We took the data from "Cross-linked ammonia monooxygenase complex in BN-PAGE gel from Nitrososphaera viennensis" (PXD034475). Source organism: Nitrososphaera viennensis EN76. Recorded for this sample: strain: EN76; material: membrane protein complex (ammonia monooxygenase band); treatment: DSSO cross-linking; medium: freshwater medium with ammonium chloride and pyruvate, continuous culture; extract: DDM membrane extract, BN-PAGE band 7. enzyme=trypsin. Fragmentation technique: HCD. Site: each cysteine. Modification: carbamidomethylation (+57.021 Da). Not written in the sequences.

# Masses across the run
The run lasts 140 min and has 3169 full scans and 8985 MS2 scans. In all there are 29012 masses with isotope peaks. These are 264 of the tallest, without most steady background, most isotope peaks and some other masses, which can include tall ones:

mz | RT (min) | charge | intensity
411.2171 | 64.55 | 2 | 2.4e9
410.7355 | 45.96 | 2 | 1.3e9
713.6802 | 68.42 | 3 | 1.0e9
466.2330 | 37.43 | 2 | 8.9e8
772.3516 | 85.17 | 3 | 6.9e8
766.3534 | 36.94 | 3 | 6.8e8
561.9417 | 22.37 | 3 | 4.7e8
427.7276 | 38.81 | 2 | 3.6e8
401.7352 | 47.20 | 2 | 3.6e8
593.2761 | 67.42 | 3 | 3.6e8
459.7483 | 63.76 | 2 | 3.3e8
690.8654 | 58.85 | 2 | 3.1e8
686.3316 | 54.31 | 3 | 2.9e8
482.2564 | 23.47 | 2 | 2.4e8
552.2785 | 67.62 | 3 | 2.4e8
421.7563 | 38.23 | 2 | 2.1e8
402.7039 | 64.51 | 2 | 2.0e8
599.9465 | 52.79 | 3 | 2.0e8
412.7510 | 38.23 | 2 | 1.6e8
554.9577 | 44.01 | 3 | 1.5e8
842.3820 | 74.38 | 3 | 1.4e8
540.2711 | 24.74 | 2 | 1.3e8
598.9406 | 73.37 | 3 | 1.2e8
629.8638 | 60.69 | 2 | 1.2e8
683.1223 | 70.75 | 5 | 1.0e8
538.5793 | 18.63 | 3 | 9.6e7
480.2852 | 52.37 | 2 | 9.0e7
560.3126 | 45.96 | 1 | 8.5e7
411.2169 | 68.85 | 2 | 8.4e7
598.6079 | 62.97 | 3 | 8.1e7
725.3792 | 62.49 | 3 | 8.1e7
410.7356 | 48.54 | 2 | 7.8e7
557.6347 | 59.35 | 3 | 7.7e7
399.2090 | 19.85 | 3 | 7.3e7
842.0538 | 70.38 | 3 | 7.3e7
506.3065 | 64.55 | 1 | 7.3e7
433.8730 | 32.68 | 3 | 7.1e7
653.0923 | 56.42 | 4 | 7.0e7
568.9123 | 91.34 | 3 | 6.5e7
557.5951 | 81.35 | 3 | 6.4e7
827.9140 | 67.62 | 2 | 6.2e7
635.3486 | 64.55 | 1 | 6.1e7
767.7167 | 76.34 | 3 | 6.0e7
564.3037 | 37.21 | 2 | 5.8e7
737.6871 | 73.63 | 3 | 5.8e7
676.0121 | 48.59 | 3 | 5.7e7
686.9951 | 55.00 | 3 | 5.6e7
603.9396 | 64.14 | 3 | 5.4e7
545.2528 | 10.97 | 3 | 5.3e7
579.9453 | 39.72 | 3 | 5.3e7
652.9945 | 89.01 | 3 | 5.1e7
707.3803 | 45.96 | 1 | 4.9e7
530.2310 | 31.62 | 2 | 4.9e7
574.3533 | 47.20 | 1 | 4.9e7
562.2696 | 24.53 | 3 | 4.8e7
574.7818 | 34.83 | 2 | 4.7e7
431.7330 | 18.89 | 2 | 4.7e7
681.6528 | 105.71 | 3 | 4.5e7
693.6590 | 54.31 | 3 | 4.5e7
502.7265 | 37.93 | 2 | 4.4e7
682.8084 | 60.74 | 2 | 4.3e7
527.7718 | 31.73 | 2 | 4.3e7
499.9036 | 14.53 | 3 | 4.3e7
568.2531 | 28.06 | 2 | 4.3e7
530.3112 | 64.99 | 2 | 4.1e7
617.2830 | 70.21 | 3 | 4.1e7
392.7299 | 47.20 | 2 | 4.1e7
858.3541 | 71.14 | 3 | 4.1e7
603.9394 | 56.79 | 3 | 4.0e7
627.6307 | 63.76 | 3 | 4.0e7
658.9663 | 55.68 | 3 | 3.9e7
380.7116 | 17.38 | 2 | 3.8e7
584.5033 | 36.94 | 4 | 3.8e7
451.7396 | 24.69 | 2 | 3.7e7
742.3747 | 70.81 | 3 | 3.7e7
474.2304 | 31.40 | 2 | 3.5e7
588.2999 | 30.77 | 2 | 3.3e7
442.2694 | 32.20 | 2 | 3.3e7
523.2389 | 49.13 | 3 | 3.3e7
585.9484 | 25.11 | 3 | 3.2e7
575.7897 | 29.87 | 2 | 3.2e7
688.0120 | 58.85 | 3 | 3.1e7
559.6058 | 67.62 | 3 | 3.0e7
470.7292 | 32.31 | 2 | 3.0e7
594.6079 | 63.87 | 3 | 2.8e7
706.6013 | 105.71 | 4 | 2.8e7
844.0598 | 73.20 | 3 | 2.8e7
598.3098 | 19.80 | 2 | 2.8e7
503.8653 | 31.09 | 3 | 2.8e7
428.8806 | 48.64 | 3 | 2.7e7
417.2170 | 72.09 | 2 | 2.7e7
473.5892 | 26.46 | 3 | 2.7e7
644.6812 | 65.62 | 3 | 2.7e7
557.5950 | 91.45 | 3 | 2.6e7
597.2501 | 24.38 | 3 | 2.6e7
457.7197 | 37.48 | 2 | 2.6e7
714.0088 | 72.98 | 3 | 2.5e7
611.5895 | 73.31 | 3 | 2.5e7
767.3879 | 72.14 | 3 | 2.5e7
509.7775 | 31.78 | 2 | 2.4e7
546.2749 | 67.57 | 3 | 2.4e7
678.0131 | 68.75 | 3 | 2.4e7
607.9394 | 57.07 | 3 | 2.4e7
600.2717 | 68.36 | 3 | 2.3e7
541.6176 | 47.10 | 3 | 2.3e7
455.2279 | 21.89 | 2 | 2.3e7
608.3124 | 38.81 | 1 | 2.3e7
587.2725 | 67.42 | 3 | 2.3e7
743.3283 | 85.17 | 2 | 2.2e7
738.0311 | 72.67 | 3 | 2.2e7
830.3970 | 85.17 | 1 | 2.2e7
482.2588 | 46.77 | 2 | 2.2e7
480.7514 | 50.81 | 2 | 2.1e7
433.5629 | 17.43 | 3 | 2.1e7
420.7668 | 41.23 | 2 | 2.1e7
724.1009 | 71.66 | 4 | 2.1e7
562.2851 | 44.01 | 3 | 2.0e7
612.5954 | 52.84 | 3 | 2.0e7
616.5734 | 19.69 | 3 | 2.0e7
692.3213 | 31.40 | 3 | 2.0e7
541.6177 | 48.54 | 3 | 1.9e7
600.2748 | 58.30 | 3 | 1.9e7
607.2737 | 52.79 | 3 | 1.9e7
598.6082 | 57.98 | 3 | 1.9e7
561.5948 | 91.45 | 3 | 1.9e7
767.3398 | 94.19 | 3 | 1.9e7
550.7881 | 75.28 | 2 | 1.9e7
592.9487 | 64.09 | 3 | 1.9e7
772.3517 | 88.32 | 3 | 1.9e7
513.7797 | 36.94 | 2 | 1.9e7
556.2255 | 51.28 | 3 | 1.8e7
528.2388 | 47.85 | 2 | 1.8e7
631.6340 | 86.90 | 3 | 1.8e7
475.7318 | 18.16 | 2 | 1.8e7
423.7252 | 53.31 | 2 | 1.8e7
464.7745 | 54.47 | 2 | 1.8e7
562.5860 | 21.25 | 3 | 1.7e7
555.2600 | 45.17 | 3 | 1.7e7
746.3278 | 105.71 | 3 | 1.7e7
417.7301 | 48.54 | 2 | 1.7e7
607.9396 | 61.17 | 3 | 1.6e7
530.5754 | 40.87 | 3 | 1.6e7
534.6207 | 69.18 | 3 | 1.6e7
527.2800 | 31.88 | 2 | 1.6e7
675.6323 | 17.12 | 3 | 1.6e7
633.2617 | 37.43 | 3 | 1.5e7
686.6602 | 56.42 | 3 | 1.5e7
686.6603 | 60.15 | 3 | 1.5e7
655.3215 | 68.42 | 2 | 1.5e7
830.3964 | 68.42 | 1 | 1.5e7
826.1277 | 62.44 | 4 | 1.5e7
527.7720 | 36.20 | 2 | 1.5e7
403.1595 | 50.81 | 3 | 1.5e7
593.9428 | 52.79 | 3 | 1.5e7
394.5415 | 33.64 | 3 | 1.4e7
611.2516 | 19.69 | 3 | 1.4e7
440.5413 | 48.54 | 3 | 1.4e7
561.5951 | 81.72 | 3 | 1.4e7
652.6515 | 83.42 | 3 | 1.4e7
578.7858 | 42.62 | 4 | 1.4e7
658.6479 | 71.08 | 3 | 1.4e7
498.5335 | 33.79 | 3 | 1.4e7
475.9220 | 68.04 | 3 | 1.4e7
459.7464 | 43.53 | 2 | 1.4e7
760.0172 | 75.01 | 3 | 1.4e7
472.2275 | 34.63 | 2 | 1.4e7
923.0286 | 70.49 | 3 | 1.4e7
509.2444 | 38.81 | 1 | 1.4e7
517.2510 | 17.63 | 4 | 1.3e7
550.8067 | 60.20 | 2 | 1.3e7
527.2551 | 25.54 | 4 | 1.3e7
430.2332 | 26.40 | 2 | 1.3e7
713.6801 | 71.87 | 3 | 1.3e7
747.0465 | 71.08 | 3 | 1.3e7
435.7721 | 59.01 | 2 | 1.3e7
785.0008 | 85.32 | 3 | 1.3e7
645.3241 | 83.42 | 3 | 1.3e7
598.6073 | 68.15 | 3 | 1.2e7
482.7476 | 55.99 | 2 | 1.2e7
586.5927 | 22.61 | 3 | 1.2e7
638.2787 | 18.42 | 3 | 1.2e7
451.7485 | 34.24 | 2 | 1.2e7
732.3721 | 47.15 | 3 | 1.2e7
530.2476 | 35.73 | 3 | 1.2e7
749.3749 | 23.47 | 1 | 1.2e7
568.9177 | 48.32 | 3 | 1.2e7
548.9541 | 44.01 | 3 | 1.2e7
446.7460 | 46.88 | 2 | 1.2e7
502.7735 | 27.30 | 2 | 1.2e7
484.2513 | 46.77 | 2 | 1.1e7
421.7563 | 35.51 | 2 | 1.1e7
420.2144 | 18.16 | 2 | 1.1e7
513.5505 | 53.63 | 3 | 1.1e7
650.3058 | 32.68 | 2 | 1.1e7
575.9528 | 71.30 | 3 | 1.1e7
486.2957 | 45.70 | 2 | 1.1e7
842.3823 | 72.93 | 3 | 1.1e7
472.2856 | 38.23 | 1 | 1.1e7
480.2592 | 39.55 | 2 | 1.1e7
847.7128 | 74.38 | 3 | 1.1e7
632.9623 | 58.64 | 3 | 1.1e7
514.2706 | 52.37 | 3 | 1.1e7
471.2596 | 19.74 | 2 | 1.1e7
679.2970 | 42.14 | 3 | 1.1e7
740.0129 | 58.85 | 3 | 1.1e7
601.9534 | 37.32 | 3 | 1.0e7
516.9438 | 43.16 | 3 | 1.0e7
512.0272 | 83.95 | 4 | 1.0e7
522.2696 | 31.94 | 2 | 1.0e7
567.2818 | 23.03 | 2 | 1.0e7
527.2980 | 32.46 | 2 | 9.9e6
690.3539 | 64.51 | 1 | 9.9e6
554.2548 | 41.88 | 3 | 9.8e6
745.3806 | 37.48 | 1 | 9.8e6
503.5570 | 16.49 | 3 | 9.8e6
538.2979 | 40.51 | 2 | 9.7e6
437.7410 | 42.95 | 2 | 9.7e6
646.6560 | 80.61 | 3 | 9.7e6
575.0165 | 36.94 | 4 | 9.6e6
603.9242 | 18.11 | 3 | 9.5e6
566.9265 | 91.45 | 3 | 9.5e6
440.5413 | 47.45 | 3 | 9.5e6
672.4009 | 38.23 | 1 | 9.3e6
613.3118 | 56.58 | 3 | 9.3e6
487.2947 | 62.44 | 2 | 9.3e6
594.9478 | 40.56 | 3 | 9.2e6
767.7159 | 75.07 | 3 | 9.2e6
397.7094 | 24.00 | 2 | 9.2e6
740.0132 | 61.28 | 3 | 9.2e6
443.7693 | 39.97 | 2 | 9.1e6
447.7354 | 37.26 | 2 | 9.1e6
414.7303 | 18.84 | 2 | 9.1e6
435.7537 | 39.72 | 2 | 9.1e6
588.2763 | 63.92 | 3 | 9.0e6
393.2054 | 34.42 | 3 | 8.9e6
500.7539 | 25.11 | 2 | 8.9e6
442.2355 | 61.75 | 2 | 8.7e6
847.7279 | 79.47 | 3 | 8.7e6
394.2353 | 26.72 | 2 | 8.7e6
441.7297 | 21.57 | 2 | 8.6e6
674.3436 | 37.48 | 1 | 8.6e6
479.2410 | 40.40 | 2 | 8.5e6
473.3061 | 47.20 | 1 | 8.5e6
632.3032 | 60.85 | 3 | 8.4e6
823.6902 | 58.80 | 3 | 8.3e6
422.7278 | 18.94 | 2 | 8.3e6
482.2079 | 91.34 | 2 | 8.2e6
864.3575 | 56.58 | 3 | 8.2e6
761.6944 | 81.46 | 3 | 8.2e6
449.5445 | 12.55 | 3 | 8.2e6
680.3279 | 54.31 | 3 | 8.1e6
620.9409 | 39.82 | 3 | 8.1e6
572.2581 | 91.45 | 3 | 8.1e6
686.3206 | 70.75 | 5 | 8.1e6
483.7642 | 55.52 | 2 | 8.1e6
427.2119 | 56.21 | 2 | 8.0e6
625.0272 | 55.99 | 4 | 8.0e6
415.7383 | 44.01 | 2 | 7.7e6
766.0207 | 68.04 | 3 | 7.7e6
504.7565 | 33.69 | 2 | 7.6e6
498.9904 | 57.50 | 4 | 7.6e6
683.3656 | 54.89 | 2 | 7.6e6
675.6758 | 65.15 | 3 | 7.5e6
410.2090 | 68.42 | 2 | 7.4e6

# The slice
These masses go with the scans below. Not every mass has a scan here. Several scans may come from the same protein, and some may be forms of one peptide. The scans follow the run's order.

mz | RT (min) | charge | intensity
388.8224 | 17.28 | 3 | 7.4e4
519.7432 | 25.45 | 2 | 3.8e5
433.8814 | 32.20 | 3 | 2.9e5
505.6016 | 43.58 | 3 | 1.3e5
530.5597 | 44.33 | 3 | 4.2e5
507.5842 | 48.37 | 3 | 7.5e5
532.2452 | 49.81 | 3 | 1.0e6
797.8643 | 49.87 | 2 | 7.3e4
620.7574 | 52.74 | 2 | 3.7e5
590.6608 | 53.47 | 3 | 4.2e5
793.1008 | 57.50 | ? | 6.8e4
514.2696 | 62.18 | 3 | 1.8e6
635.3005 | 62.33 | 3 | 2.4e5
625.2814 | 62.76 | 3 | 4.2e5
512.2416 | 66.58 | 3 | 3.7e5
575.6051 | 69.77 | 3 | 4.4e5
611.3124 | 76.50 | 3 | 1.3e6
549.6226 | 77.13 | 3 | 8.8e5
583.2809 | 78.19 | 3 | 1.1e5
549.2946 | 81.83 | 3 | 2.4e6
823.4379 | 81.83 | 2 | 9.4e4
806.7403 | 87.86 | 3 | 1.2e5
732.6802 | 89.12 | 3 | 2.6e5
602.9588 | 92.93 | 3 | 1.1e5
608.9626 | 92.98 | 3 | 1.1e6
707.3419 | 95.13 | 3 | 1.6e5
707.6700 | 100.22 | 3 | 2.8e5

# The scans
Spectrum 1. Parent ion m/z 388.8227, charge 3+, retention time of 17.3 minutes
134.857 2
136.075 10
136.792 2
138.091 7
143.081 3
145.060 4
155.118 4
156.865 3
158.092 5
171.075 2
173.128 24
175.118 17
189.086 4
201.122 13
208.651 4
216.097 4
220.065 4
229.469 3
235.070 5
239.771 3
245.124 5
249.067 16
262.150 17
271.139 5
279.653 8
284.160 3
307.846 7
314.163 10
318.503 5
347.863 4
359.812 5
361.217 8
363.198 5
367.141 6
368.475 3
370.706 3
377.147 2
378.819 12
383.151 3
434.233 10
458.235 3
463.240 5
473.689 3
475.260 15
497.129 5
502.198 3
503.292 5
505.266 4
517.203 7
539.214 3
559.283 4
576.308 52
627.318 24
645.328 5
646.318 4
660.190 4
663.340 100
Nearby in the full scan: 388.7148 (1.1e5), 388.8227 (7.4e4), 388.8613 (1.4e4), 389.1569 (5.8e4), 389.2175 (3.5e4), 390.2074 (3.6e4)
Fragment annotation: Y immonium at 136.075 | b2 at 145.060 | y1-17 at 158.092 | y1 at 175.118 | y2-17 at 245.124 | y2 at 262.150 | y10^3 at 359.812 | y3 at 363.198 | prec-17^3 at 383.151 | y4 at 434.233 | b5 at 497.129 | y5 at 505.266 | y10^2 at 539.214 | b6 at 660.190
Candidates, best first:
* SGGQEYAATSR with a calcium ion in place of two protons (+37.947 Da) (unlocalised) (good, 90%)

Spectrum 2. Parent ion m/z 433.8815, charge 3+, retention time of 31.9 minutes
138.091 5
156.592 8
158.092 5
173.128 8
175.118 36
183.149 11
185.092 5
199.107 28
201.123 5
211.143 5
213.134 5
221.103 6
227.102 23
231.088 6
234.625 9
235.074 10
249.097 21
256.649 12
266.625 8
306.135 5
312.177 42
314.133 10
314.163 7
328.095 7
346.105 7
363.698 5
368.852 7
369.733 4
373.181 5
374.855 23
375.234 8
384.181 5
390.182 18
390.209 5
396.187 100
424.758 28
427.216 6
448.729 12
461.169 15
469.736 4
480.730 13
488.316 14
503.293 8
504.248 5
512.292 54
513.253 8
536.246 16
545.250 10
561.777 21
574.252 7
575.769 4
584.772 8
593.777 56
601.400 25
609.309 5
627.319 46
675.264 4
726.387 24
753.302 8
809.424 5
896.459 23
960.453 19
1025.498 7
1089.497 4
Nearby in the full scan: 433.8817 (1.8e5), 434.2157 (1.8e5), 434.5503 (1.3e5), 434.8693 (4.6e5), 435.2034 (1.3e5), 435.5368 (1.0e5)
Fragment annotation: y2^2 at 156.592 | y1-17 at 158.092 | internal SL-28 at 173.128 | y1 at 175.118 | a2 at 183.149 | internal PE-28 at 199.107 | internal SL at 201.123 | b2 at 211.143 | y3^2 at 213.134 | internal PE at 227.102 | internal SM(ox) at 235.074 | y4^2 at 256.649 | y2 at 312.177 | internal PES at 314.133 | y5^2 at 314.163 | y6^2 at 363.698 | y10^3 at 396.187 | b4 at 427.216 | y8-64^2 at 448.729 | internal PESM(ox) at 461.169 | y8^2 at 480.730 | y4 at 512.292 | y9-64^2 at 513.253 | y9-18^2 at 536.246 | y9^2 at 545.250 | y10-64^2 at 561.777 | b5 at 574.252 | y10-18^2 at 584.772 | y10^2 at 593.777 | y5-18 at 609.309 | y5 at 627.319 | internal PESM(ox)VD at 675.264 | y6 at 726.387 | y7-64 at 809.424 | y8-64 at 896.459 | y8 at 960.453 | y9-64 at 1025.498 | y9 at 1089.497
Candidates, best first:
* LPESM(ox)VDSLHR (firm, 99%)

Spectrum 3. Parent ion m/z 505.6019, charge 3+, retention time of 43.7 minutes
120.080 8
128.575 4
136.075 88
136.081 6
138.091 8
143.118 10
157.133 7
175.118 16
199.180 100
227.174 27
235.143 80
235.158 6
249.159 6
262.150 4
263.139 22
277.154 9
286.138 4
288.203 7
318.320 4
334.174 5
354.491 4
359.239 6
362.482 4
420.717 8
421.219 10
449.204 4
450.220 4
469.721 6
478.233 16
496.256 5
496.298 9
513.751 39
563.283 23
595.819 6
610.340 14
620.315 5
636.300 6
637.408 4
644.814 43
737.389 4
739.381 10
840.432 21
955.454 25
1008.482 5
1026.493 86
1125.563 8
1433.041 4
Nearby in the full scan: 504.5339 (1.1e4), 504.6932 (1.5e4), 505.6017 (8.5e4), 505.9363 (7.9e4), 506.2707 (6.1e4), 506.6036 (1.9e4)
Fragment annotation: Y immonium at 136.075 | y1 at 175.118 | a2 at 199.180 | b2 at 227.174 | internal YV-28 at 235.143 | internal IY-28 at 249.159 | internal YV at 263.139 | internal IY at 277.154 | internal VAD at 286.138 | y2 at 288.203 | internal YVA at 334.174 | y3 at 359.239 | y7^2 at 420.717 | internal YVAD at 449.204 | y8-17^2 at 469.721 | y8^2 at 478.233 | y4 at 496.298 | y9^2 at 513.751 | y10^2 at 563.283 | y5 at 610.340 | y11-17^2 at 636.300 | y11^2 at 644.814 | y6 at 739.381 | y7 at 840.432 | y8 at 955.454 | y9-18 at 1008.482 | y9 at 1026.493 | y10 at 1125.563
Candidates, best first:
* IIYVADTENHALR (firm, 99%)

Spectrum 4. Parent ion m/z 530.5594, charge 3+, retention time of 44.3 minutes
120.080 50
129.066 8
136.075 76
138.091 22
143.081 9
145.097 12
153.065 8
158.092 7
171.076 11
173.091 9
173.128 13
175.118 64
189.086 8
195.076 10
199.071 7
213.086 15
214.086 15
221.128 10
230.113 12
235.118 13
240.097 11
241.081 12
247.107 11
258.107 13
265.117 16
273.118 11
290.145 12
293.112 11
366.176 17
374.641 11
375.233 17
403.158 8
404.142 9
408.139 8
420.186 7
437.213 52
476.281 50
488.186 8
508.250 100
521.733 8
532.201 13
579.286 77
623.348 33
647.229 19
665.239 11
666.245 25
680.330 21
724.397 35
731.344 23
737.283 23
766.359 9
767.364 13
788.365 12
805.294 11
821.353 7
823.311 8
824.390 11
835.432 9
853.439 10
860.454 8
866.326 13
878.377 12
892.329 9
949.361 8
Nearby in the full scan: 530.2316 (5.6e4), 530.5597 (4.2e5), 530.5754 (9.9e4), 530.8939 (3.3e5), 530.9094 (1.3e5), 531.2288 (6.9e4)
Fragment annotation: F immonium at 120.080 | Y immonium at 136.075 | internal AA at 143.081 | internal TA-28 at 145.097 | y1-17 at 158.092 | internal ST-18 at 171.076 | internal TA at 173.091 | y1 at 175.118 | internal ST at 189.086 | a2 at 230.113 | b2-18 at 240.097 | b2-17 at 241.081 | b2 at 258.107 | internal EY-28 at 265.117 | y2-17 at 273.118 | y2 at 290.145 | internal EY at 293.112 | b3-18 at 403.158 | b3-17 at 404.142 | internal YED at 408.139 | y3-17 at 420.186 | y3 at 437.213 | y4 at 508.250 | b4-18 at 532.201 | y5 at 579.286 | b5-18 at 647.229 | b5 at 665.239 | y6 at 680.330 | y7 at 767.364 | b7-18 at 805.294 | b7 at 823.311 | y8 at 824.390 | b8-18 at 892.329
Candidates, best first:
* QEYEDTGSTAAFDR (firm, 99%)

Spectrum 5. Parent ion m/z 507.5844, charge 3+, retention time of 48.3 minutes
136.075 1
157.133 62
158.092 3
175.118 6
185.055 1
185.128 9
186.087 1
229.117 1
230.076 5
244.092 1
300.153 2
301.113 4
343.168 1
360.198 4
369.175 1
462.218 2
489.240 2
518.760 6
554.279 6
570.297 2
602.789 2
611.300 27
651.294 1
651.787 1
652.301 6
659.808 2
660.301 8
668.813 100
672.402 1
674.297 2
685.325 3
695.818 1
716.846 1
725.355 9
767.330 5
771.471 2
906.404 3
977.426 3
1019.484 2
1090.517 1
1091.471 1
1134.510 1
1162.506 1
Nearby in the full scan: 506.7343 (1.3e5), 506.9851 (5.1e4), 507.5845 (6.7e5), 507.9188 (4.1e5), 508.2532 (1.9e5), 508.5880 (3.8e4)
Fragment annotation: Y immonium at 136.075 | a2 at 157.133 | y1-17 at 158.092 | y1 at 175.118 | b2 at 185.128 | internal NA at 186.087 | internal ID at 229.117 | internal DN at 230.076 | internal EN at 244.092 | b3 at 300.153 | internal DNA at 301.113 | y3-17 at 343.168 | y3 at 360.198 | y7^2 at 462.218 | y4 at 489.240 | y8^2 at 518.760 | y9^2 at 554.279 | y10-17^2 at 602.789 | y10^2 at 611.300 | y5 at 652.301 | y11-18^2 at 659.808 | y11-17^2 at 660.301 | y11^2 at 668.813 | y12-17^2 at 716.846 | y12^2 at 725.355 | y6 at 767.330 | y7-17 at 906.404 | y8-17 at 1019.484 | y9-17 at 1090.517
Candidates, best first:
* AIDNALRDYENAR (firm, 99%)

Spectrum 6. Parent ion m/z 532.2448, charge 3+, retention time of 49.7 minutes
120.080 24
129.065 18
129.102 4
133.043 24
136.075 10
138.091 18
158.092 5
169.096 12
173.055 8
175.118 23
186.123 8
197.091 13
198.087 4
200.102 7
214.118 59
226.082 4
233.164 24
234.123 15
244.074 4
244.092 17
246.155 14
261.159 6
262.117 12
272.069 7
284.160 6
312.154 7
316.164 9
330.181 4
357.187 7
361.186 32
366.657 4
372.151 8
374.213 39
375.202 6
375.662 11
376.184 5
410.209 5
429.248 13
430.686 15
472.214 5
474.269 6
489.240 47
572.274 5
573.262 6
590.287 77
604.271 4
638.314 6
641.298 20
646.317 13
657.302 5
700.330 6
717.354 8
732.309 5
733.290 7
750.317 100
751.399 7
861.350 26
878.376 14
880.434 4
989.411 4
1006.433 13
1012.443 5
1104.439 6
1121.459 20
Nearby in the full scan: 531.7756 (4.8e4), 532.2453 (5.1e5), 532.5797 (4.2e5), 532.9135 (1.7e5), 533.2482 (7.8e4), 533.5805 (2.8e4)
Fragment annotation: F immonium at 120.080 | internal GA at 129.065 | C(cam) immonium at 133.043 | y1-17 at 158.092 | internal DG at 173.055 | y1 at 175.118 | a2 at 186.123 | b2-17 at 197.091 | internal AQ at 200.102 | b2 at 214.118 | internal FI-28 at 233.164 | internal NF-28 at 234.123 | internal DQ at 244.092 | y2 at 246.155 | internal FI at 261.159 | internal NF at 262.117 | y3-17 at 357.187 | b3 at 361.186 | y6-18^2 at 366.657 | internal DGAQ at 372.151 | y3 at 374.213 | internal NFI at 375.202 | y6^2 at 375.662 | internal FID at 376.184 | y7-18^2 at 430.686 | y4-17 at 472.214 | b4 at 474.269 | y4 at 489.240 | b5-17 at 572.274 | y5-17 at 573.262 | y5 at 590.287 | b6 at 646.317 | b7-17 at 700.330 | b7 at 717.354 | y6-18 at 732.309 | y6-17 at 733.290 | y6 at 750.317 | y7-17 at 861.350 | y7 at 878.376 | y9-17 at 989.411 | y9 at 1006.433 | y10-17 at 1104.439 | y10 at 1121.459
Candidates, best first:
* VNFIDGAQCTDQAR (firm, 99%)

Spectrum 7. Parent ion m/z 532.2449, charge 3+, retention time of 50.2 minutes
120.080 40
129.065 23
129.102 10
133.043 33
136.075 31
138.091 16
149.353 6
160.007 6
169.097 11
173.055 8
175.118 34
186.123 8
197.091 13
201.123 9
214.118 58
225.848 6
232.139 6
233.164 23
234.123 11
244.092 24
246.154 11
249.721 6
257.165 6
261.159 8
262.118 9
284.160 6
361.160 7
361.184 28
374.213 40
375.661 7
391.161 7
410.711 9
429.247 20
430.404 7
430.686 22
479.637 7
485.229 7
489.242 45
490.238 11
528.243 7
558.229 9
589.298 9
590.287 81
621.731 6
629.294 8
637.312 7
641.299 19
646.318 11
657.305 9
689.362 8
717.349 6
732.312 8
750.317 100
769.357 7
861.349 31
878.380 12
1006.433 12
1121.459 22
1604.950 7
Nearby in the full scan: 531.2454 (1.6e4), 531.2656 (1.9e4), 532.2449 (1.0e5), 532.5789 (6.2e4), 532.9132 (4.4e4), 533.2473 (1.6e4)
The same precursor as scan 6. The peaks in common include scan 6's y3, y4, y5, y6, y6^2, y7, y9 and y10.
Fragment annotation: F immonium at 120.080 | internal GA at 129.065 | C(cam) immonium at 133.043 | internal DG at 173.055 | y1 at 175.118 | a2 at 186.123 | b2-17 at 197.091 | b2 at 214.118 | internal FI-28 at 233.164 | internal NF-28 at 234.123 | internal DQ at 244.092 | y2 at 246.154 | internal FI at 261.159 | internal NF at 262.118 | b3 at 361.184 | y3 at 374.213 | y6^2 at 375.661 | y7-18^2 at 430.686 | y4 at 489.242 | b5 at 589.298 | y5 at 590.287 | b6-17 at 629.294 | b6 at 646.318 | a7 at 689.362 | b7 at 717.349 | y6-18 at 732.312 | y6 at 750.317 | y7-17 at 861.349 | y7 at 878.380 | y9 at 1006.433 | y10 at 1121.459
Candidates, best first:
* VNFIDGAQCTDQAR (firm, 99%)

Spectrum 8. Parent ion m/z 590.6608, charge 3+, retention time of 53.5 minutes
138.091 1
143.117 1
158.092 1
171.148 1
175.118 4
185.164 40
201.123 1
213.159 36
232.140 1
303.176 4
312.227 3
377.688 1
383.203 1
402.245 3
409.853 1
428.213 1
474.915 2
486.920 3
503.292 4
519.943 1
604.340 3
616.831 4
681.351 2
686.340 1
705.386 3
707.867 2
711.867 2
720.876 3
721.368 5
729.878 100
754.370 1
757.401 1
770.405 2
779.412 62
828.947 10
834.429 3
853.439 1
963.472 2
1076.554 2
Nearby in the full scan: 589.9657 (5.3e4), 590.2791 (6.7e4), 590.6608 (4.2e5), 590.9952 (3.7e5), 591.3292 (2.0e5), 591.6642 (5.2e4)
Fragment annotation: y1-17 at 158.092 | y1 at 175.118 | a2 at 185.164 | internal TV at 201.123 | b2 at 213.159 | y2 at 232.140 | y3 at 303.176 | b3 at 312.227 | internal PER at 383.203 | y4 at 402.245 | y13^3 at 486.920 | y5 at 503.292 | y14^3 at 519.943 | y6 at 604.340 | y11^2 at 616.831 | y12^2 at 681.351 | y7 at 705.386 | y13-18^2 at 720.876 | y13-17^2 at 721.368 | y13^2 at 729.878 | internal PERLEE at 754.370 | y14-18^2 at 770.405 | y14^2 at 779.412 | y15^2 at 828.947 | y8 at 834.429 | y9 at 963.472 | y10 at 1076.554
Candidates, best first:
* LVVPERLEETTTVAGR (firm, 99%)

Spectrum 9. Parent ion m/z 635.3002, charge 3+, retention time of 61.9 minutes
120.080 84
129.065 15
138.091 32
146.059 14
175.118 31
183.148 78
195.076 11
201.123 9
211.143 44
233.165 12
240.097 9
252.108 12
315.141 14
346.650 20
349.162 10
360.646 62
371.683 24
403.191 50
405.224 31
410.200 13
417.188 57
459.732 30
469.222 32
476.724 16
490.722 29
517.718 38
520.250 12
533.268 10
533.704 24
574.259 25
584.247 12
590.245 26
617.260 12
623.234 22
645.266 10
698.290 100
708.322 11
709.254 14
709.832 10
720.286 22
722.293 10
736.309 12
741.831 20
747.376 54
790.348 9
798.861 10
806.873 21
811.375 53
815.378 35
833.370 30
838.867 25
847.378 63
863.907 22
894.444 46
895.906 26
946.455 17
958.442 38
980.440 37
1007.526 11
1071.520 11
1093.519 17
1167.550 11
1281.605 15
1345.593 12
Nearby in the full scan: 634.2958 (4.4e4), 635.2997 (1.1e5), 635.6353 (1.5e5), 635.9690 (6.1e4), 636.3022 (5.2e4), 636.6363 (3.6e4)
Fragment annotation: F immonium at 120.080 | y1 at 175.118 | a2 at 183.148 | b2 at 211.143 | internal NH at 252.108 | internal PNH at 349.162 | y3-64 at 405.224 | b7^2 at 417.188 | y3 at 469.222 | y4-64 at 520.250 | y4 at 584.247 | internal PNHNC at 623.234 | y5 at 698.290 | b12-17^2 at 709.832 | internal PPNHNC at 720.286 | y11^2 at 741.831 | y6-64 at 747.376 | y12^2 at 798.861 | y6 at 811.375 | y13-64^2 at 815.378 | b7 at 833.370 | y13-17^2 at 838.867 | y13^2 at 847.378 | y14-64^2 at 863.907 | y7-64 at 894.444 | y14^2 at 895.906 | b8 at 946.455 | y7 at 958.442 | y8-64 at 1007.526 | y8 at 1071.520 | b9 at 1093.519 | y9-64 at 1167.550 | y10-64 at 1281.605 | y10 at 1345.593
Candidates, best first:
* LPPNHNCLFINDFM(ox)R (firm, 99%)

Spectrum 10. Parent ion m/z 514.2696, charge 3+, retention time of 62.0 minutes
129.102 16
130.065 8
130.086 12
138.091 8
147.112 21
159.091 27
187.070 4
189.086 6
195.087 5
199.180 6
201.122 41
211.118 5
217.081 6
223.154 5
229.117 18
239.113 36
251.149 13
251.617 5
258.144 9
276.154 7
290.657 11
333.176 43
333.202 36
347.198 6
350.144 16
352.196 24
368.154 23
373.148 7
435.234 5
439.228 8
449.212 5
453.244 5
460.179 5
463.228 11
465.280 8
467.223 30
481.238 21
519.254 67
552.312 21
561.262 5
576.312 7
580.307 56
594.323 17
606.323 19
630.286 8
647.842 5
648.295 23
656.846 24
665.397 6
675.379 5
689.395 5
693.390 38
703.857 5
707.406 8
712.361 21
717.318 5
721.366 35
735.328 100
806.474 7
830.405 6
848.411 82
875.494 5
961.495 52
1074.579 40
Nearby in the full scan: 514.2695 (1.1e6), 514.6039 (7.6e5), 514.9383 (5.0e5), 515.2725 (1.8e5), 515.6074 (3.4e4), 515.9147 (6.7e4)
Fragment annotation: y1-18 at 129.102 | y1-17 at 130.086 | y1 at 147.112 | W immonium at 159.091 | internal GE at 187.070 | internal SE-28 at 189.086 | a2 at 201.122 | internal TH-28 at 211.118 | internal SE at 217.081 | internal HL-28 at 223.154 | b2 at 229.117 | internal TH at 239.113 | internal HL at 251.149 | y4-17^2 at 251.617 | y2-18 at 258.144 | y2 at 276.154 | b5^2 at 290.657 | y3 at 333.176 | b6^2 at 347.198 | internal ETH-18 at 350.144 | internal THL at 352.196 | internal ETH at 368.154 | internal EWG at 373.148 | a4 at 439.228 | b4-18 at 449.212 | internal SEWG at 460.179 | internal THLI at 465.280 | b4 at 467.223 | internal ETHL at 481.238 | y4 at 519.254 | a5 at 552.312 | b5 at 580.307 | y10^2 at 606.323 | y5-18 at 630.286 | y11-18^2 at 647.842 | y5 at 648.295 | y11^2 at 656.846 | a6 at 665.397 | b6-18 at 675.379 | b6 at 693.390 | y12-18^2 at 712.361 | y6-18 at 717.318 | y12^2 at 721.366 | y6 at 735.328 | b7 at 806.474 | y7-18 at 830.405 | y7 at 848.411 | b8-18 at 875.494 | y8 at 961.495 | y9 at 1074.579
Candidates, best first:
* VETHLILSEWGEK (firm, 99%)

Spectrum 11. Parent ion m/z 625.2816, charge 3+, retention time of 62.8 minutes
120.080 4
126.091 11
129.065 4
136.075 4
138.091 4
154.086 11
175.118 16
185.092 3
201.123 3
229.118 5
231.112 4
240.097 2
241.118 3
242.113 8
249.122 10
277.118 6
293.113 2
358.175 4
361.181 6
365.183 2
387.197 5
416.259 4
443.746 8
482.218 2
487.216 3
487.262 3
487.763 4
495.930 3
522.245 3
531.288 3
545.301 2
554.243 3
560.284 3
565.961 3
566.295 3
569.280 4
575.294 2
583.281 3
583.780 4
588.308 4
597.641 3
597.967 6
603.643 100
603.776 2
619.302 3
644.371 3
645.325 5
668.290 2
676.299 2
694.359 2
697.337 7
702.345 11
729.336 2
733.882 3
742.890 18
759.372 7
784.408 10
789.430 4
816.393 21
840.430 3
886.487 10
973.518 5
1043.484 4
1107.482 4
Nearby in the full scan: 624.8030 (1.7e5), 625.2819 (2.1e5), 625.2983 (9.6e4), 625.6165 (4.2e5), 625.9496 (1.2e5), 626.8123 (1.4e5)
Fragment annotation: F immonium at 120.080 | Y immonium at 136.075 | y1 at 175.118 | a2 at 249.122 | b2 at 277.118 | b3-18 at 358.175 | y3 at 361.181 | y11^2 at 482.218 | b4-18 at 487.216 | y13-64^2 at 522.245 | y5 at 531.288 | y13^2 at 554.243 | y6 at 588.308 | y14^2 at 603.776 | y7 at 645.325 | b5 at 668.290 | y15-18^2 at 676.299 | y8 at 702.345 | y9 at 759.372 | y10 at 816.393 | y13-64 at 1043.484 | y13 at 1107.482
Candidates, best first:
* EFVEYVSGM(ox)GGGGGGLGER (firm, 99%)

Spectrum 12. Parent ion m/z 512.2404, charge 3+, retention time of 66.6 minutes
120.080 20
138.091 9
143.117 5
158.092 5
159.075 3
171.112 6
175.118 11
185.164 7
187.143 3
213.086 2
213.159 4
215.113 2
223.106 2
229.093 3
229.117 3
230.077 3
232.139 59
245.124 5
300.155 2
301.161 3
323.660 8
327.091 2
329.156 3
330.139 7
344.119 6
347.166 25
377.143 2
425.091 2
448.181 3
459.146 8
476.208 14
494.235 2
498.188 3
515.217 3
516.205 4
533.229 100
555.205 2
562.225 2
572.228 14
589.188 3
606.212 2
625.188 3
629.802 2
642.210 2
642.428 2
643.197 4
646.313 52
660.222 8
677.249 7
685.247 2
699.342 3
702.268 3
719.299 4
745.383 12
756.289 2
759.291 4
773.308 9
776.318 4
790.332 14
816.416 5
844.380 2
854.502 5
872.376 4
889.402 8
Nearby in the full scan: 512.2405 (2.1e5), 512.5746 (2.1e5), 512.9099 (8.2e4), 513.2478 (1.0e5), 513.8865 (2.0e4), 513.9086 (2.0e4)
Fragment annotation: F immonium at 120.080 | internal AV-28 at 143.117 | y1-17 at 158.092 | internal AV at 171.112 | y1 at 175.118 | internal VI-28 at 185.164 | internal VI at 213.159 | y2-17 at 215.113 | internal NN at 229.093 | b2 at 229.117 | internal DN at 230.077 | y2 at 232.139 | internal IGE at 300.155 | y6^2 at 323.660 | y3-18 at 329.156 | y3-17 at 330.139 | internal DNN at 344.119 | y3 at 347.166 | internal NDF at 377.143 | internal NDFA at 448.181 | internal DNND at 459.146 | y4 at 476.208 | y5-18 at 515.217 | y5-17 at 516.205 | y5 at 533.229 | b5-17 at 555.205 | b5 at 572.228 | y6 at 646.313 | b6-17 at 702.268 | b6 at 719.299 | y7 at 745.383 | b7-17 at 773.308 | b7 at 790.332 | y8 at 816.416 | b8-17 at 872.376 | b8 at 889.402
Candidates, best first:
* IDNNDFAVIGEN(deam)GR (firm, 99%)

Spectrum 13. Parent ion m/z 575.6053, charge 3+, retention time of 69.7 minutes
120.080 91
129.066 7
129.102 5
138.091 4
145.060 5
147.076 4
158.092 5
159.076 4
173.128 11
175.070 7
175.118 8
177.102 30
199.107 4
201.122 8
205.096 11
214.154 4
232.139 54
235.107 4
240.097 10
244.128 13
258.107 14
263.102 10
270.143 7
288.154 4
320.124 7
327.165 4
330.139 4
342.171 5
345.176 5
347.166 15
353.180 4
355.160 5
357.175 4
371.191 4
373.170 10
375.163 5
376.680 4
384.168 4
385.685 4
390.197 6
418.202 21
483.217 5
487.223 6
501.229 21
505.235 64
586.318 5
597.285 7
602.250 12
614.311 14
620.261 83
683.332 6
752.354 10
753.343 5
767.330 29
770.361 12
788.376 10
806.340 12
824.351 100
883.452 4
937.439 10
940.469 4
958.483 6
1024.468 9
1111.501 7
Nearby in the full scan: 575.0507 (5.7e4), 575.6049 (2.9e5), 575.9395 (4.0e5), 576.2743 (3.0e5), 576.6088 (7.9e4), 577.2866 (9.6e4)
Fragment annotation: F immonium at 120.080 | b2 at 145.060 | internal SS-28 at 147.076 | y1-17 at 158.092 | internal SA at 159.076 | internal IS-28 at 173.128 | internal SS at 175.070 | y1 at 175.118 | internal GF-28 at 177.102 | internal IS at 201.122 | internal GF at 205.096 | y2 at 232.139 | internal FD-28 at 235.107 | internal EQ-18 at 240.097 | b3 at 244.128 | internal EQ at 258.107 | internal FD at 263.102 | internal ISS-18 at 270.143 | internal ISS at 288.154 | internal GFD at 320.124 | y3-17 at 330.139 | a4 at 345.176 | y3 at 347.166 | internal EQI-18 at 353.180 | b4-18 at 355.160 | internal VEQ at 357.175 | internal EQI at 371.191 | b4 at 373.170 | y7-18^2 at 375.163 | y7^2 at 384.168 | y4 at 418.202 | b5-18 at 483.217 | y5-18 at 487.223 | b5 at 501.229 | y5 at 505.235 | a6 at 586.318 | b6-17 at 597.285 | y6-18 at 602.250 | b6 at 614.311 | y6 at 620.261 | b7-18 at 683.332 | y7 at 767.330 | b8-18 at 770.361 | b8 at 788.376 | y8-18 at 806.340 | y8 at 824.351 | b9-18 at 883.452 | y9 at 937.439 | b10-18 at 940.469 | b10 at 958.483 | y10 at 1024.468 | y11 at 1111.501
Candidates, best first:
* SGVEQISSLGFDSADGR (firm, 99%)

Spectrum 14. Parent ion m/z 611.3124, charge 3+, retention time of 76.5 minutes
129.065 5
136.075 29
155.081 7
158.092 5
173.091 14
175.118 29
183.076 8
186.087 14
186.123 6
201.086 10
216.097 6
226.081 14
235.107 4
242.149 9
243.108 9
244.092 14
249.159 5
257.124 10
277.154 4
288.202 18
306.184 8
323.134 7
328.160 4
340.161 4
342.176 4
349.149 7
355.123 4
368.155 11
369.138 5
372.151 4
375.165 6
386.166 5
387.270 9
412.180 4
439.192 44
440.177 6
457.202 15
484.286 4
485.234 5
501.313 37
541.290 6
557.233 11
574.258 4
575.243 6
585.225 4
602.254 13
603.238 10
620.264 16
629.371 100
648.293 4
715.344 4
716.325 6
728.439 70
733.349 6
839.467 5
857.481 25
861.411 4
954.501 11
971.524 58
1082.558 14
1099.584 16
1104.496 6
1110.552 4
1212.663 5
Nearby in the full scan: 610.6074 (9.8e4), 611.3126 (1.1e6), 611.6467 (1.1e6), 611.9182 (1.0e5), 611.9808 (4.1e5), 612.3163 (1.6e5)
Fragment annotation: Y immonium at 136.075 | y1-17 at 158.092 | a2 at 173.091 | y1 at 175.118 | b2-18 at 183.076 | internal AN at 186.087 | b2 at 201.086 | internal NE-28 at 216.097 | internal NE-18 at 226.081 | internal AY at 235.107 | internal LQ at 242.149 | internal QN at 243.108 | internal NE at 244.092 | internal YL-28 at 249.159 | internal AAN at 257.124 | internal YL at 277.154 | y2 at 288.202 | internal AANA at 328.160 | internal VQN at 342.176 | internal NAY at 349.149 | b4-18 at 368.155 | b4-17 at 369.138 | internal QNE at 372.151 | b4 at 386.166 | y3 at 387.270 | b5-18 at 439.192 | b5-17 at 440.177 | b5 at 457.202 | y4-17 at 484.286 | internal LQNE at 485.234 | y4 at 501.313 | y9-18^2 at 541.290 | b6-18 at 602.254 | b6-17 at 603.238 | b6 at 620.264 | y5 at 629.371 | b7-18 at 715.344 | b7-17 at 716.325 | y6 at 728.439 | b7 at 733.349 | y7-18 at 839.467 | y7 at 857.481 | b8 at 861.411 | y8-17 at 954.501 | y8 at 971.524 | y9-17 at 1082.558 | y9 at 1099.584 | b10 at 1104.496 | y10 at 1212.663
Candidates, best first:
* EAANAYLQNEVQNVIR (firm, 99%)

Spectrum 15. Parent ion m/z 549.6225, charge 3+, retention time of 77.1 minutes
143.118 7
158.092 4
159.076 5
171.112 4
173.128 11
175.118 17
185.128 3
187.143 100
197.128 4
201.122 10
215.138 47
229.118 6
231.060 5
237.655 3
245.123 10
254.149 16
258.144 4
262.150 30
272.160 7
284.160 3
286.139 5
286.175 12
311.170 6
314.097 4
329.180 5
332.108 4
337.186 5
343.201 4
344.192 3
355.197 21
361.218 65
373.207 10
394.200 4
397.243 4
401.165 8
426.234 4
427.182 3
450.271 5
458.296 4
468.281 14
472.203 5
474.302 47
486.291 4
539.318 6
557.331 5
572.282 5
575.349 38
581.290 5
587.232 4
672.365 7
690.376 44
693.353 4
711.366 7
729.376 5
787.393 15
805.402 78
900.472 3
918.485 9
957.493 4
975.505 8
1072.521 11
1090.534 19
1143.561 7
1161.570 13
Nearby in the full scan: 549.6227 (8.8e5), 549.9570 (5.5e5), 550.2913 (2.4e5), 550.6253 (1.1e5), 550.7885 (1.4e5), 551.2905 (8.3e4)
Fragment annotation: internal GL-28 at 143.118 | y1-17 at 158.092 | internal AS at 159.076 | internal GL at 171.112 | internal SI-28 at 173.128 | y1 at 175.118 | internal LA at 185.128 | a2 at 187.143 | b2-18 at 197.128 | internal SI at 201.122 | b2 at 215.138 | internal LD at 229.118 | internal DD at 231.060 | y4^2 at 237.655 | y2-17 at 245.123 | internal LAS-18 at 254.149 | y2 at 262.150 | internal LAS at 272.160 | internal N(deam)GL at 286.139 | b3 at 286.175 | internal DDT-18 at 314.097 | internal DDT at 332.108 | y3-17 at 344.192 | b4-18 at 355.197 | y3 at 361.218 | b4 at 373.207 | y7-18^2 at 394.200 | internal N(deam)GLD at 401.165 | a5 at 458.296 | b5-18 at 468.281 | y4 at 474.302 | b5 at 486.291 | b6-18 at 539.318 | b6 at 557.331 | y11-18^2 at 572.282 | y5 at 575.349 | y11^2 at 581.290 | y6 at 690.376 | b8-18 at 711.366 | b8 at 729.376 | y7-18 at 787.393 | y7 at 805.402 | y8-18 at 900.472 | y8 at 918.485 | b10 at 957.493 | y9 at 975.505 | b11 at 1072.521 | y10 at 1090.534 | y11-18 at 1143.561 | y11 at 1161.570
Candidates, best first:
* TLASIAN(deam)GLDDTLVSR (firm, 99%)

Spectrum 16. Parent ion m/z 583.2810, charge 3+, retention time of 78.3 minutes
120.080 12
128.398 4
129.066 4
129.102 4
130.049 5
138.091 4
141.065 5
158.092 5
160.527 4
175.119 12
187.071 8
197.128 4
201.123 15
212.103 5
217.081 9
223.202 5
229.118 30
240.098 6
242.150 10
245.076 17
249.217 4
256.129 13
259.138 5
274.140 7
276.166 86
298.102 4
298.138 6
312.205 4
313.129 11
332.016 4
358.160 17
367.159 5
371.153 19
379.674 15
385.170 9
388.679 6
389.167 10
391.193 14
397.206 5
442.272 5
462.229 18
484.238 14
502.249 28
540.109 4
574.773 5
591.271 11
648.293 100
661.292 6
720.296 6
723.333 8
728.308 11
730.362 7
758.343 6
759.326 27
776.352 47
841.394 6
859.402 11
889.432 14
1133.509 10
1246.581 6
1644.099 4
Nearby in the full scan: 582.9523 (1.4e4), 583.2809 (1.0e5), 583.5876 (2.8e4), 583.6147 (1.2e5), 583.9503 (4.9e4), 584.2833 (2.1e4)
Fragment annotation: y1-17 at 158.092 | y1 at 175.119 | internal GE at 187.071 | a2 at 201.123 | internal DT at 217.081 | b2 at 229.118 | internal LQ at 242.150 | internal DE at 245.076 | internal SSV-18 at 256.129 | y2-17 at 259.138 | internal SSV at 274.140 | y2 at 276.166 | b3-18 at 298.138 | internal IDE at 358.160 | y7-18^2 at 379.674 | b4-18 at 385.170 | y7^2 at 388.679 | internal DSSV at 389.167 | y3 at 391.193 | y4 at 462.229 | b5-18 at 484.238 | b5 at 502.249 | y5 at 591.271 | y6 at 648.293 | b7 at 730.362 | y7-18 at 758.343 | y7-17 at 759.326 | y7 at 776.352 | b8-18 at 841.394 | b8 at 859.402 | y8 at 889.432 | y10 at 1133.509 | y11 at 1246.581
Candidates, best first:
* IDSSVIDELQGEADTR (firm, 99%)

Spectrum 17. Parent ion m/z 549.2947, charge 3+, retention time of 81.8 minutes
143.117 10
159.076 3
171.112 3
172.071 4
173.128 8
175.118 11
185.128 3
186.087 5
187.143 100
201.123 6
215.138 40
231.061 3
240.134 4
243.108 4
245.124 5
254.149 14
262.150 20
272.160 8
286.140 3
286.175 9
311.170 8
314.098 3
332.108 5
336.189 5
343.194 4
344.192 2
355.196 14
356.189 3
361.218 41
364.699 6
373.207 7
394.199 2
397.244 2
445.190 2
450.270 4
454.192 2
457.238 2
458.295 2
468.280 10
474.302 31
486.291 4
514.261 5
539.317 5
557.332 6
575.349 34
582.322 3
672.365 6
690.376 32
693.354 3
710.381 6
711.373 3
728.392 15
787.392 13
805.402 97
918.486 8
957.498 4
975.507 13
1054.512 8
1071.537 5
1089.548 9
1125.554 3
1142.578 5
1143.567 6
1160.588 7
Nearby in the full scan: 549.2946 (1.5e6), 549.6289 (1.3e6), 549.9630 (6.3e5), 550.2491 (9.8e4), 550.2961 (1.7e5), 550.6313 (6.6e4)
Relative to scan 15, this peptide measures about 0.98 Da lighter. Shared peaks include that scan's y2, y3, y4, y5, y6, y7, y8 and y9. Moved by the same mass: scan 15's b8 to 728.392, b11 to 1071.537, y10 to 1089.548, y11 to 1160.588.
Fragment annotation: internal GL-28 at 143.117 | internal AS at 159.076 | internal GL at 171.112 | internal NG at 172.071 | internal SI-28 at 173.128 | y1 at 175.118 | internal LA at 185.128 | internal AN at 186.087 | a2 at 187.143 | internal SI at 201.123 | b2 at 215.138 | internal DD at 231.061 | internal ANG at 243.108 | y2-17 at 245.124 | internal LAS-18 at 254.149 | y2 at 262.150 | internal LAS at 272.160 | internal GLD at 286.140 | b3 at 286.175 | internal DDT-18 at 314.098 | internal DDT at 332.108 | internal ASIA at 343.194 | y3-17 at 344.192 | b4-18 at 355.196 | internal IANG at 356.189 | y3 at 361.218 | b4 at 373.207 | y7-18^2 at 394.199 | internal LDDT at 445.190 | a5 at 458.295 | b5-18 at 468.280 | y4 at 474.302 | b5 at 486.291 | b6-18 at 539.317 | b6 at 557.332 | y5 at 575.349 | y6-18 at 672.365 | y6 at 690.376 | b8-18 at 710.381 | b8 at 728.392 | y7-18 at 787.392 | y7 at 805.402 | y8 at 918.486 | y9-18 at 957.498 | y9 at 975.507 | b11 at 1071.537 | y10 at 1089.548 | y11-18 at 1142.578 | y11-17 at 1143.567 | y11 at 1160.588
Candidates, best first:
* TLASIANGLDDTLVSR (firm, 99%)

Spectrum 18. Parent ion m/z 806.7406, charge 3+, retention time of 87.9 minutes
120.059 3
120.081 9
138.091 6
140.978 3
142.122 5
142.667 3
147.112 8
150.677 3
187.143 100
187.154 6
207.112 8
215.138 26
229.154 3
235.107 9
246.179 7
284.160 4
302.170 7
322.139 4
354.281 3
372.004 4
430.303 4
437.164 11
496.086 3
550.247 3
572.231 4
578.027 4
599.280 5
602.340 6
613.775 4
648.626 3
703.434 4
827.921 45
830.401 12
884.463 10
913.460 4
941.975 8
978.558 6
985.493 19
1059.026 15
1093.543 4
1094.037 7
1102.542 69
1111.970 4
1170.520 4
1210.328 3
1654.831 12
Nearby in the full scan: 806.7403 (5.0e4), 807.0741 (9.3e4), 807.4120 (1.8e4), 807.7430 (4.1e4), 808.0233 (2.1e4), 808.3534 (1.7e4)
Fragment annotation: no ion series assigned
Candidates, best first: no reliable match

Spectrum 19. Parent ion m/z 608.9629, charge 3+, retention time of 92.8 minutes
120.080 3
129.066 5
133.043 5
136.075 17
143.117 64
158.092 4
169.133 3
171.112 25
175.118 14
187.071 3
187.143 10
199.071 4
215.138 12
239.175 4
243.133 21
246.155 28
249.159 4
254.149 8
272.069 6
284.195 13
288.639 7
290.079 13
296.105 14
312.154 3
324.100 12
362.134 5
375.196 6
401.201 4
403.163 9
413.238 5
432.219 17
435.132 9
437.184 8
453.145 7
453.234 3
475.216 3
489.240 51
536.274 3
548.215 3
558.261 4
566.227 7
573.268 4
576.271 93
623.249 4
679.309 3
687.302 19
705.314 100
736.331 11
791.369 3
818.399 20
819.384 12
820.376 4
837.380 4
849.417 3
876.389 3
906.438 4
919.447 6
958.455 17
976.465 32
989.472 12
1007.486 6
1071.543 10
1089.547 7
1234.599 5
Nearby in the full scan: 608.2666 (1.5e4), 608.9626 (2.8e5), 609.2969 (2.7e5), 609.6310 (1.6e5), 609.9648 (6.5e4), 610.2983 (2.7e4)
Fragment annotation: C(cam) immonium at 133.043 | Y immonium at 136.075 | a2 at 143.117 | y1-17 at 158.092 | b2 at 171.112 | y1 at 175.118 | internal GE at 187.071 | internal TI-28 at 187.143 | internal TI at 215.138 | internal IE at 243.133 | y2 at 246.155 | internal EC-18 at 272.069 | b3 at 284.195 | y6^2 at 288.639 | internal EC at 290.079 | internal CY-28 at 296.105 | internal CY at 324.100 | y3 at 375.196 | internal GTIE at 401.201 | internal IEC at 403.163 | b4 at 413.238 | y4 at 432.219 | internal ECY-18 at 435.132 | internal CYL at 437.184 | internal ECY at 453.145 | y5 at 489.240 | y11-18^2 at 536.274 | y6-18 at 558.261 | internal IECY at 566.227 | b5 at 573.268 | y6 at 576.271 | y7-18 at 687.302 | y7 at 705.314 | b6 at 736.331 | y8 at 818.399 | b7 at 849.417 | b8 at 906.438 | y9 at 919.447 | y10-18 at 958.455 | y10 at 976.465 | b9-18 at 989.472 | b9 at 1007.486 | y11-18 at 1071.543 | y11 at 1089.547 | y12-18 at 1234.599
Candidates, best first:
* GIIECYLGTIESGGEAR (firm, 99%)

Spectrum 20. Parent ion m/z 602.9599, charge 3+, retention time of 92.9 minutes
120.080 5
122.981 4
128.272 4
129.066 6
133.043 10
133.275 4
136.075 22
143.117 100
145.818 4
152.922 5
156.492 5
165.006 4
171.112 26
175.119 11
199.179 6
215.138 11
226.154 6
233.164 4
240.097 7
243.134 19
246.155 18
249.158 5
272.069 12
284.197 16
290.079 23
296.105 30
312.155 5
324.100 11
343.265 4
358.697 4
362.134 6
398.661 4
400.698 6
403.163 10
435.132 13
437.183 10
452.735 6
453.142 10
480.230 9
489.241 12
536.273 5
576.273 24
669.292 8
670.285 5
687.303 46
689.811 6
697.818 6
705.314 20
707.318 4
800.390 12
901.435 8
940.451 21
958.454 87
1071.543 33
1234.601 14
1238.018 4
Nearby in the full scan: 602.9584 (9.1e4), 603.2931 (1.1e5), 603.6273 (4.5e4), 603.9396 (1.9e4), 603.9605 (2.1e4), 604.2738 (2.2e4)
Relative to scan 19, the neutral mass is about 18.01 Da lighter. The peaks in common include that scan's b2, b3, y1, y2, y5 and y6. Moved by the same mass: scan 19's y7 to 687.303, y8 to 800.390, y9 to 901.435, y10 to 958.454, y11 to 1071.543.
Fragment annotation: C(cam) immonium at 133.043 | Y immonium at 136.075 | a2 at 143.117 | b2 at 171.112 | y1 at 175.119 | internal TI at 215.138 | internal IE at 243.134 | y2 at 246.155 | internal EC-18 at 272.069 | b3 at 284.197 | internal EC at 290.079 | internal CY-28 at 296.105 | internal IE(-h2o)S at 312.155 | internal CY at 324.100 | y8^2 at 400.698 | internal IEC at 403.163 | internal ECY-18 at 435.132 | internal CYL at 437.183 | internal ECY at 453.142 | y5 at 489.241 | y11^2 at 536.273 | y6 at 576.273 | y7-18 at 669.292 | y7 at 687.303 | y13^2 at 697.818 | y8 at 800.390 | y9 at 901.435 | y10-18 at 940.451 | y10 at 958.454 | y11 at 1071.543 | y12 at 1234.601
Candidates, best first:
* GIIECYLGTIE(-h2o)SGGEAR (good, 90%)

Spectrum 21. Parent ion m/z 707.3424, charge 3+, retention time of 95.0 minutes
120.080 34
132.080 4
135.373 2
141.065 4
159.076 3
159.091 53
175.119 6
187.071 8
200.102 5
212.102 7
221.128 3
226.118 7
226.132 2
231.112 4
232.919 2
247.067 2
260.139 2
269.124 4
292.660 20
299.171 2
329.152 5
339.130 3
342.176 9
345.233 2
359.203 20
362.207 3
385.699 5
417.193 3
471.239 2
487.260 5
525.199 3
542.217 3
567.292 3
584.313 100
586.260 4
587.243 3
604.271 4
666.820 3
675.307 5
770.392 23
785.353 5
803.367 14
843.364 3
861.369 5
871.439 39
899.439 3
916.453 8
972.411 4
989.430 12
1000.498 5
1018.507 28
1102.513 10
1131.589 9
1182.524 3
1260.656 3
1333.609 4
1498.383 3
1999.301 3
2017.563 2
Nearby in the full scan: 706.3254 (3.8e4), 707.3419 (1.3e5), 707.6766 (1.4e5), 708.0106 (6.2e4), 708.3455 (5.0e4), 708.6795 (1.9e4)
Fragment annotation: F immonium at 120.080 | a2 at 159.076 | W immonium at 159.091 | y1 at 175.119 | b2 at 187.071 | internal AQ at 200.102 | internal PN at 212.102 | internal PQ at 226.118 | internal PNG at 269.124 | y5^2 at 292.660 | y3-17 at 342.176 | y3 at 359.203 | internal IFT at 362.207 | y6^2 at 385.699 | y4 at 487.260 | b6 at 542.217 | y5-17 at 567.292 | y5 at 584.313 | internal PNGSFT at 604.271 | y6 at 770.392 | b9-18 at 843.364 | b9 at 861.369 | y7 at 871.439 | b10-17 at 972.411 | b10 at 989.430 | y8-18 at 1000.498 | y8 at 1018.507 | b11 at 1102.513 | y9 at 1131.589 | b13-17 at 1333.609
Candidates, best first:
* ADPNGSFTAQIFTWPQPSR (firm, 99%)

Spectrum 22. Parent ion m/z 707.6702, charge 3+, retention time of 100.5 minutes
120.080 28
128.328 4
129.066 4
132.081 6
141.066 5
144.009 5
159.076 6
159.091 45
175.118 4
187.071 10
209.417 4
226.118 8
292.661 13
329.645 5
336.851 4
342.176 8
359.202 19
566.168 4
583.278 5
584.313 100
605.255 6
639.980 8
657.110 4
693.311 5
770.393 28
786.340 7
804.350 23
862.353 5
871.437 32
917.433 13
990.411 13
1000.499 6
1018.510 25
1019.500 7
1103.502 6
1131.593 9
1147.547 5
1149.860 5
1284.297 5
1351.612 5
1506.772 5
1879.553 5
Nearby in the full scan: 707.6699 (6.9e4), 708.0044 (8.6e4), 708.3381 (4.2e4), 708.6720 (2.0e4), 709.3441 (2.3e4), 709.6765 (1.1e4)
Against scan 21, the neutral mass is about 0.98 Da heavier. Recurring here: scan 21's y1, y3, y5, y5^2, y6, y7, y8 and y9. Shifted by that mass: that scan's b9 to 862.353, b10 to 990.411, b11 to 1103.502.
Fragment annotation: F immonium at 120.080 | a2 at 159.076 | W immonium at 159.091 | y1 at 175.118 | b2 at 187.071 | internal PQ at 226.118 | y5^2 at 292.661 | y3-17 at 342.176 | y3 at 359.202 | y5 at 584.313 | internal PN(deam)GSFT at 605.255 | y6 at 770.393 | b9 at 862.353 | y7 at 871.437 | b10 at 990.411 | y8-18 at 1000.499 | y8 at 1018.510 | b11 at 1103.502 | y9 at 1131.593 | b13 at 1351.612
Candidates, best first:
* ADPN(deam)GSFTAQIFTWPQPSR (good, 90%)

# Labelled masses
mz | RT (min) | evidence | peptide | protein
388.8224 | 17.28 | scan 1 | SGGQEYAATSR, carrying a calcium ion in place of two protons (+37.947 Da) at an undetermined site | Copper resistance protein CopC/CopD (A0A060HK45)
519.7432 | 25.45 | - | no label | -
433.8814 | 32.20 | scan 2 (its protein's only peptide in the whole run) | LPESM(ox)VDSLHR | Putative acyl transferase/acyl hydrolase/lysophospholipase domain containing protein (A0A060HQY0) (rests on one peptide)
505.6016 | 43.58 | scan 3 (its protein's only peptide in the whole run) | IIYVADTENHALR | resA (rests on one peptide)
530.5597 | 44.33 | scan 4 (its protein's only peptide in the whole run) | QEYEDTGSTAAFDR | TPM domain-containing protein (A0A060HHE5) (rests on one peptide)
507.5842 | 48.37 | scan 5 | AIDNALRDYENAR | Rad50/SbcC-type AAA domain-containing protein (A0A060HHU9)
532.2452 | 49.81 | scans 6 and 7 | VNFIDGAQCTDQAR | DUF11 domain-containing protein (A0A060HFX5)
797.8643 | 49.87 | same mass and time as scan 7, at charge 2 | VNFIDGAQCTDQAR | DUF11 domain-containing protein (A0A060HFX5)
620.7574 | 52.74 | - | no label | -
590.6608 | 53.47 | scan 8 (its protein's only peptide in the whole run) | LVVPERLEETTTVAGR | Bmp family protein (A0A060HE73) (rests on one peptide)
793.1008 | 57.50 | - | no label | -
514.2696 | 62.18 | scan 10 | VETHLILSEWGEK | ubiX
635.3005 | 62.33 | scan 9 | LPPNHNCLFINDFM(ox)R | Peptidase M50 (Modular protein) (A0A060HN48)
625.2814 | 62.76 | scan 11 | EFVEYVSGM(ox)GGGGGGLGER | Peptidase M50 (Modular protein) (A0A060HN48)
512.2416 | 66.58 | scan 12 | IDNNDFAVIGEN(deam)GR | Copper resistance protein CopC/CopD (A0A060HK45)
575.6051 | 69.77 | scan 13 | SGVEQISSLGFDSADGR | Rad50/SbcC-type AAA domain-containing protein (A0A060HHU9)
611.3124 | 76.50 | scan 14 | EAANAYLQNEVQNVIR | Rad50/SbcC-type AAA domain-containing protein (A0A060HHU9)
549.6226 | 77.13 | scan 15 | TLASIAN(deam)GLDDTLVSR | ubiX
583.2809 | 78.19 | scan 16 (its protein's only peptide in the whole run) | IDSSVIDELQGEADTR | Uncharacterized protein (A0A060HLY3) (rests on one peptide)
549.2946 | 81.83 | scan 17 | TLASIANGLDDTLVSR | ubiX
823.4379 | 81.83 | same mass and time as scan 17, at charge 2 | TLASIANGLDDTLVSR | ubiX
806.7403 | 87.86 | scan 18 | no label | -
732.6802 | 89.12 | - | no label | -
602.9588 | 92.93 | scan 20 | GIIECYLGTIE(-h2o)SGGEAR | DUF11 domain-containing protein (A0A060HFX5)
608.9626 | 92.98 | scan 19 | GIIECYLGTIESGGEAR | DUF11 domain-containing protein (A0A060HFX5)
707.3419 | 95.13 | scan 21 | ADPNGSFTAQIFTWPQPSR | Uncharacterized protein (A0A060HR06)
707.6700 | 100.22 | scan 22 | ADPN(deam)GSFTAQIFTWPQPSR | Uncharacterized protein (A0A060HR06)

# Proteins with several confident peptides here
- Scans 1 and 12: 2 peptides of Copper resistance protein CopC/CopD (NVIE_014300, A0A060HK45). These scans cover residues 80-93 and 421-431 of its 643 residues.
- Scans 5, 13 and 14: 3 peptides of Rad50/SbcC-type AAA domain-containing protein (NVIE_009080, A0A060HHU9). These scans cover residues 366-378, 437-453 and 954-969 of its 1120 residues.
- Scans 6, 7, 19 and 20: 2 peptides of DUF11 domain-containing protein (NVIE_000940, A0A060HFX5). These scans cover residues 128-158 of its 391 residues.
- Scans 9 and 11: 2 peptides of Peptidase M50 (Modular protein) (NVIE_026290, A0A060HN48). These scans cover residues 29-43 and 50-68 of its 268 residues.
- Scans 10, 15 and 17: 2 peptides of Flavin prenyltransferase UbiX (ubiX, A0A060HHC5). These scans cover residues 47-59 and 108-123 of its 211 residues.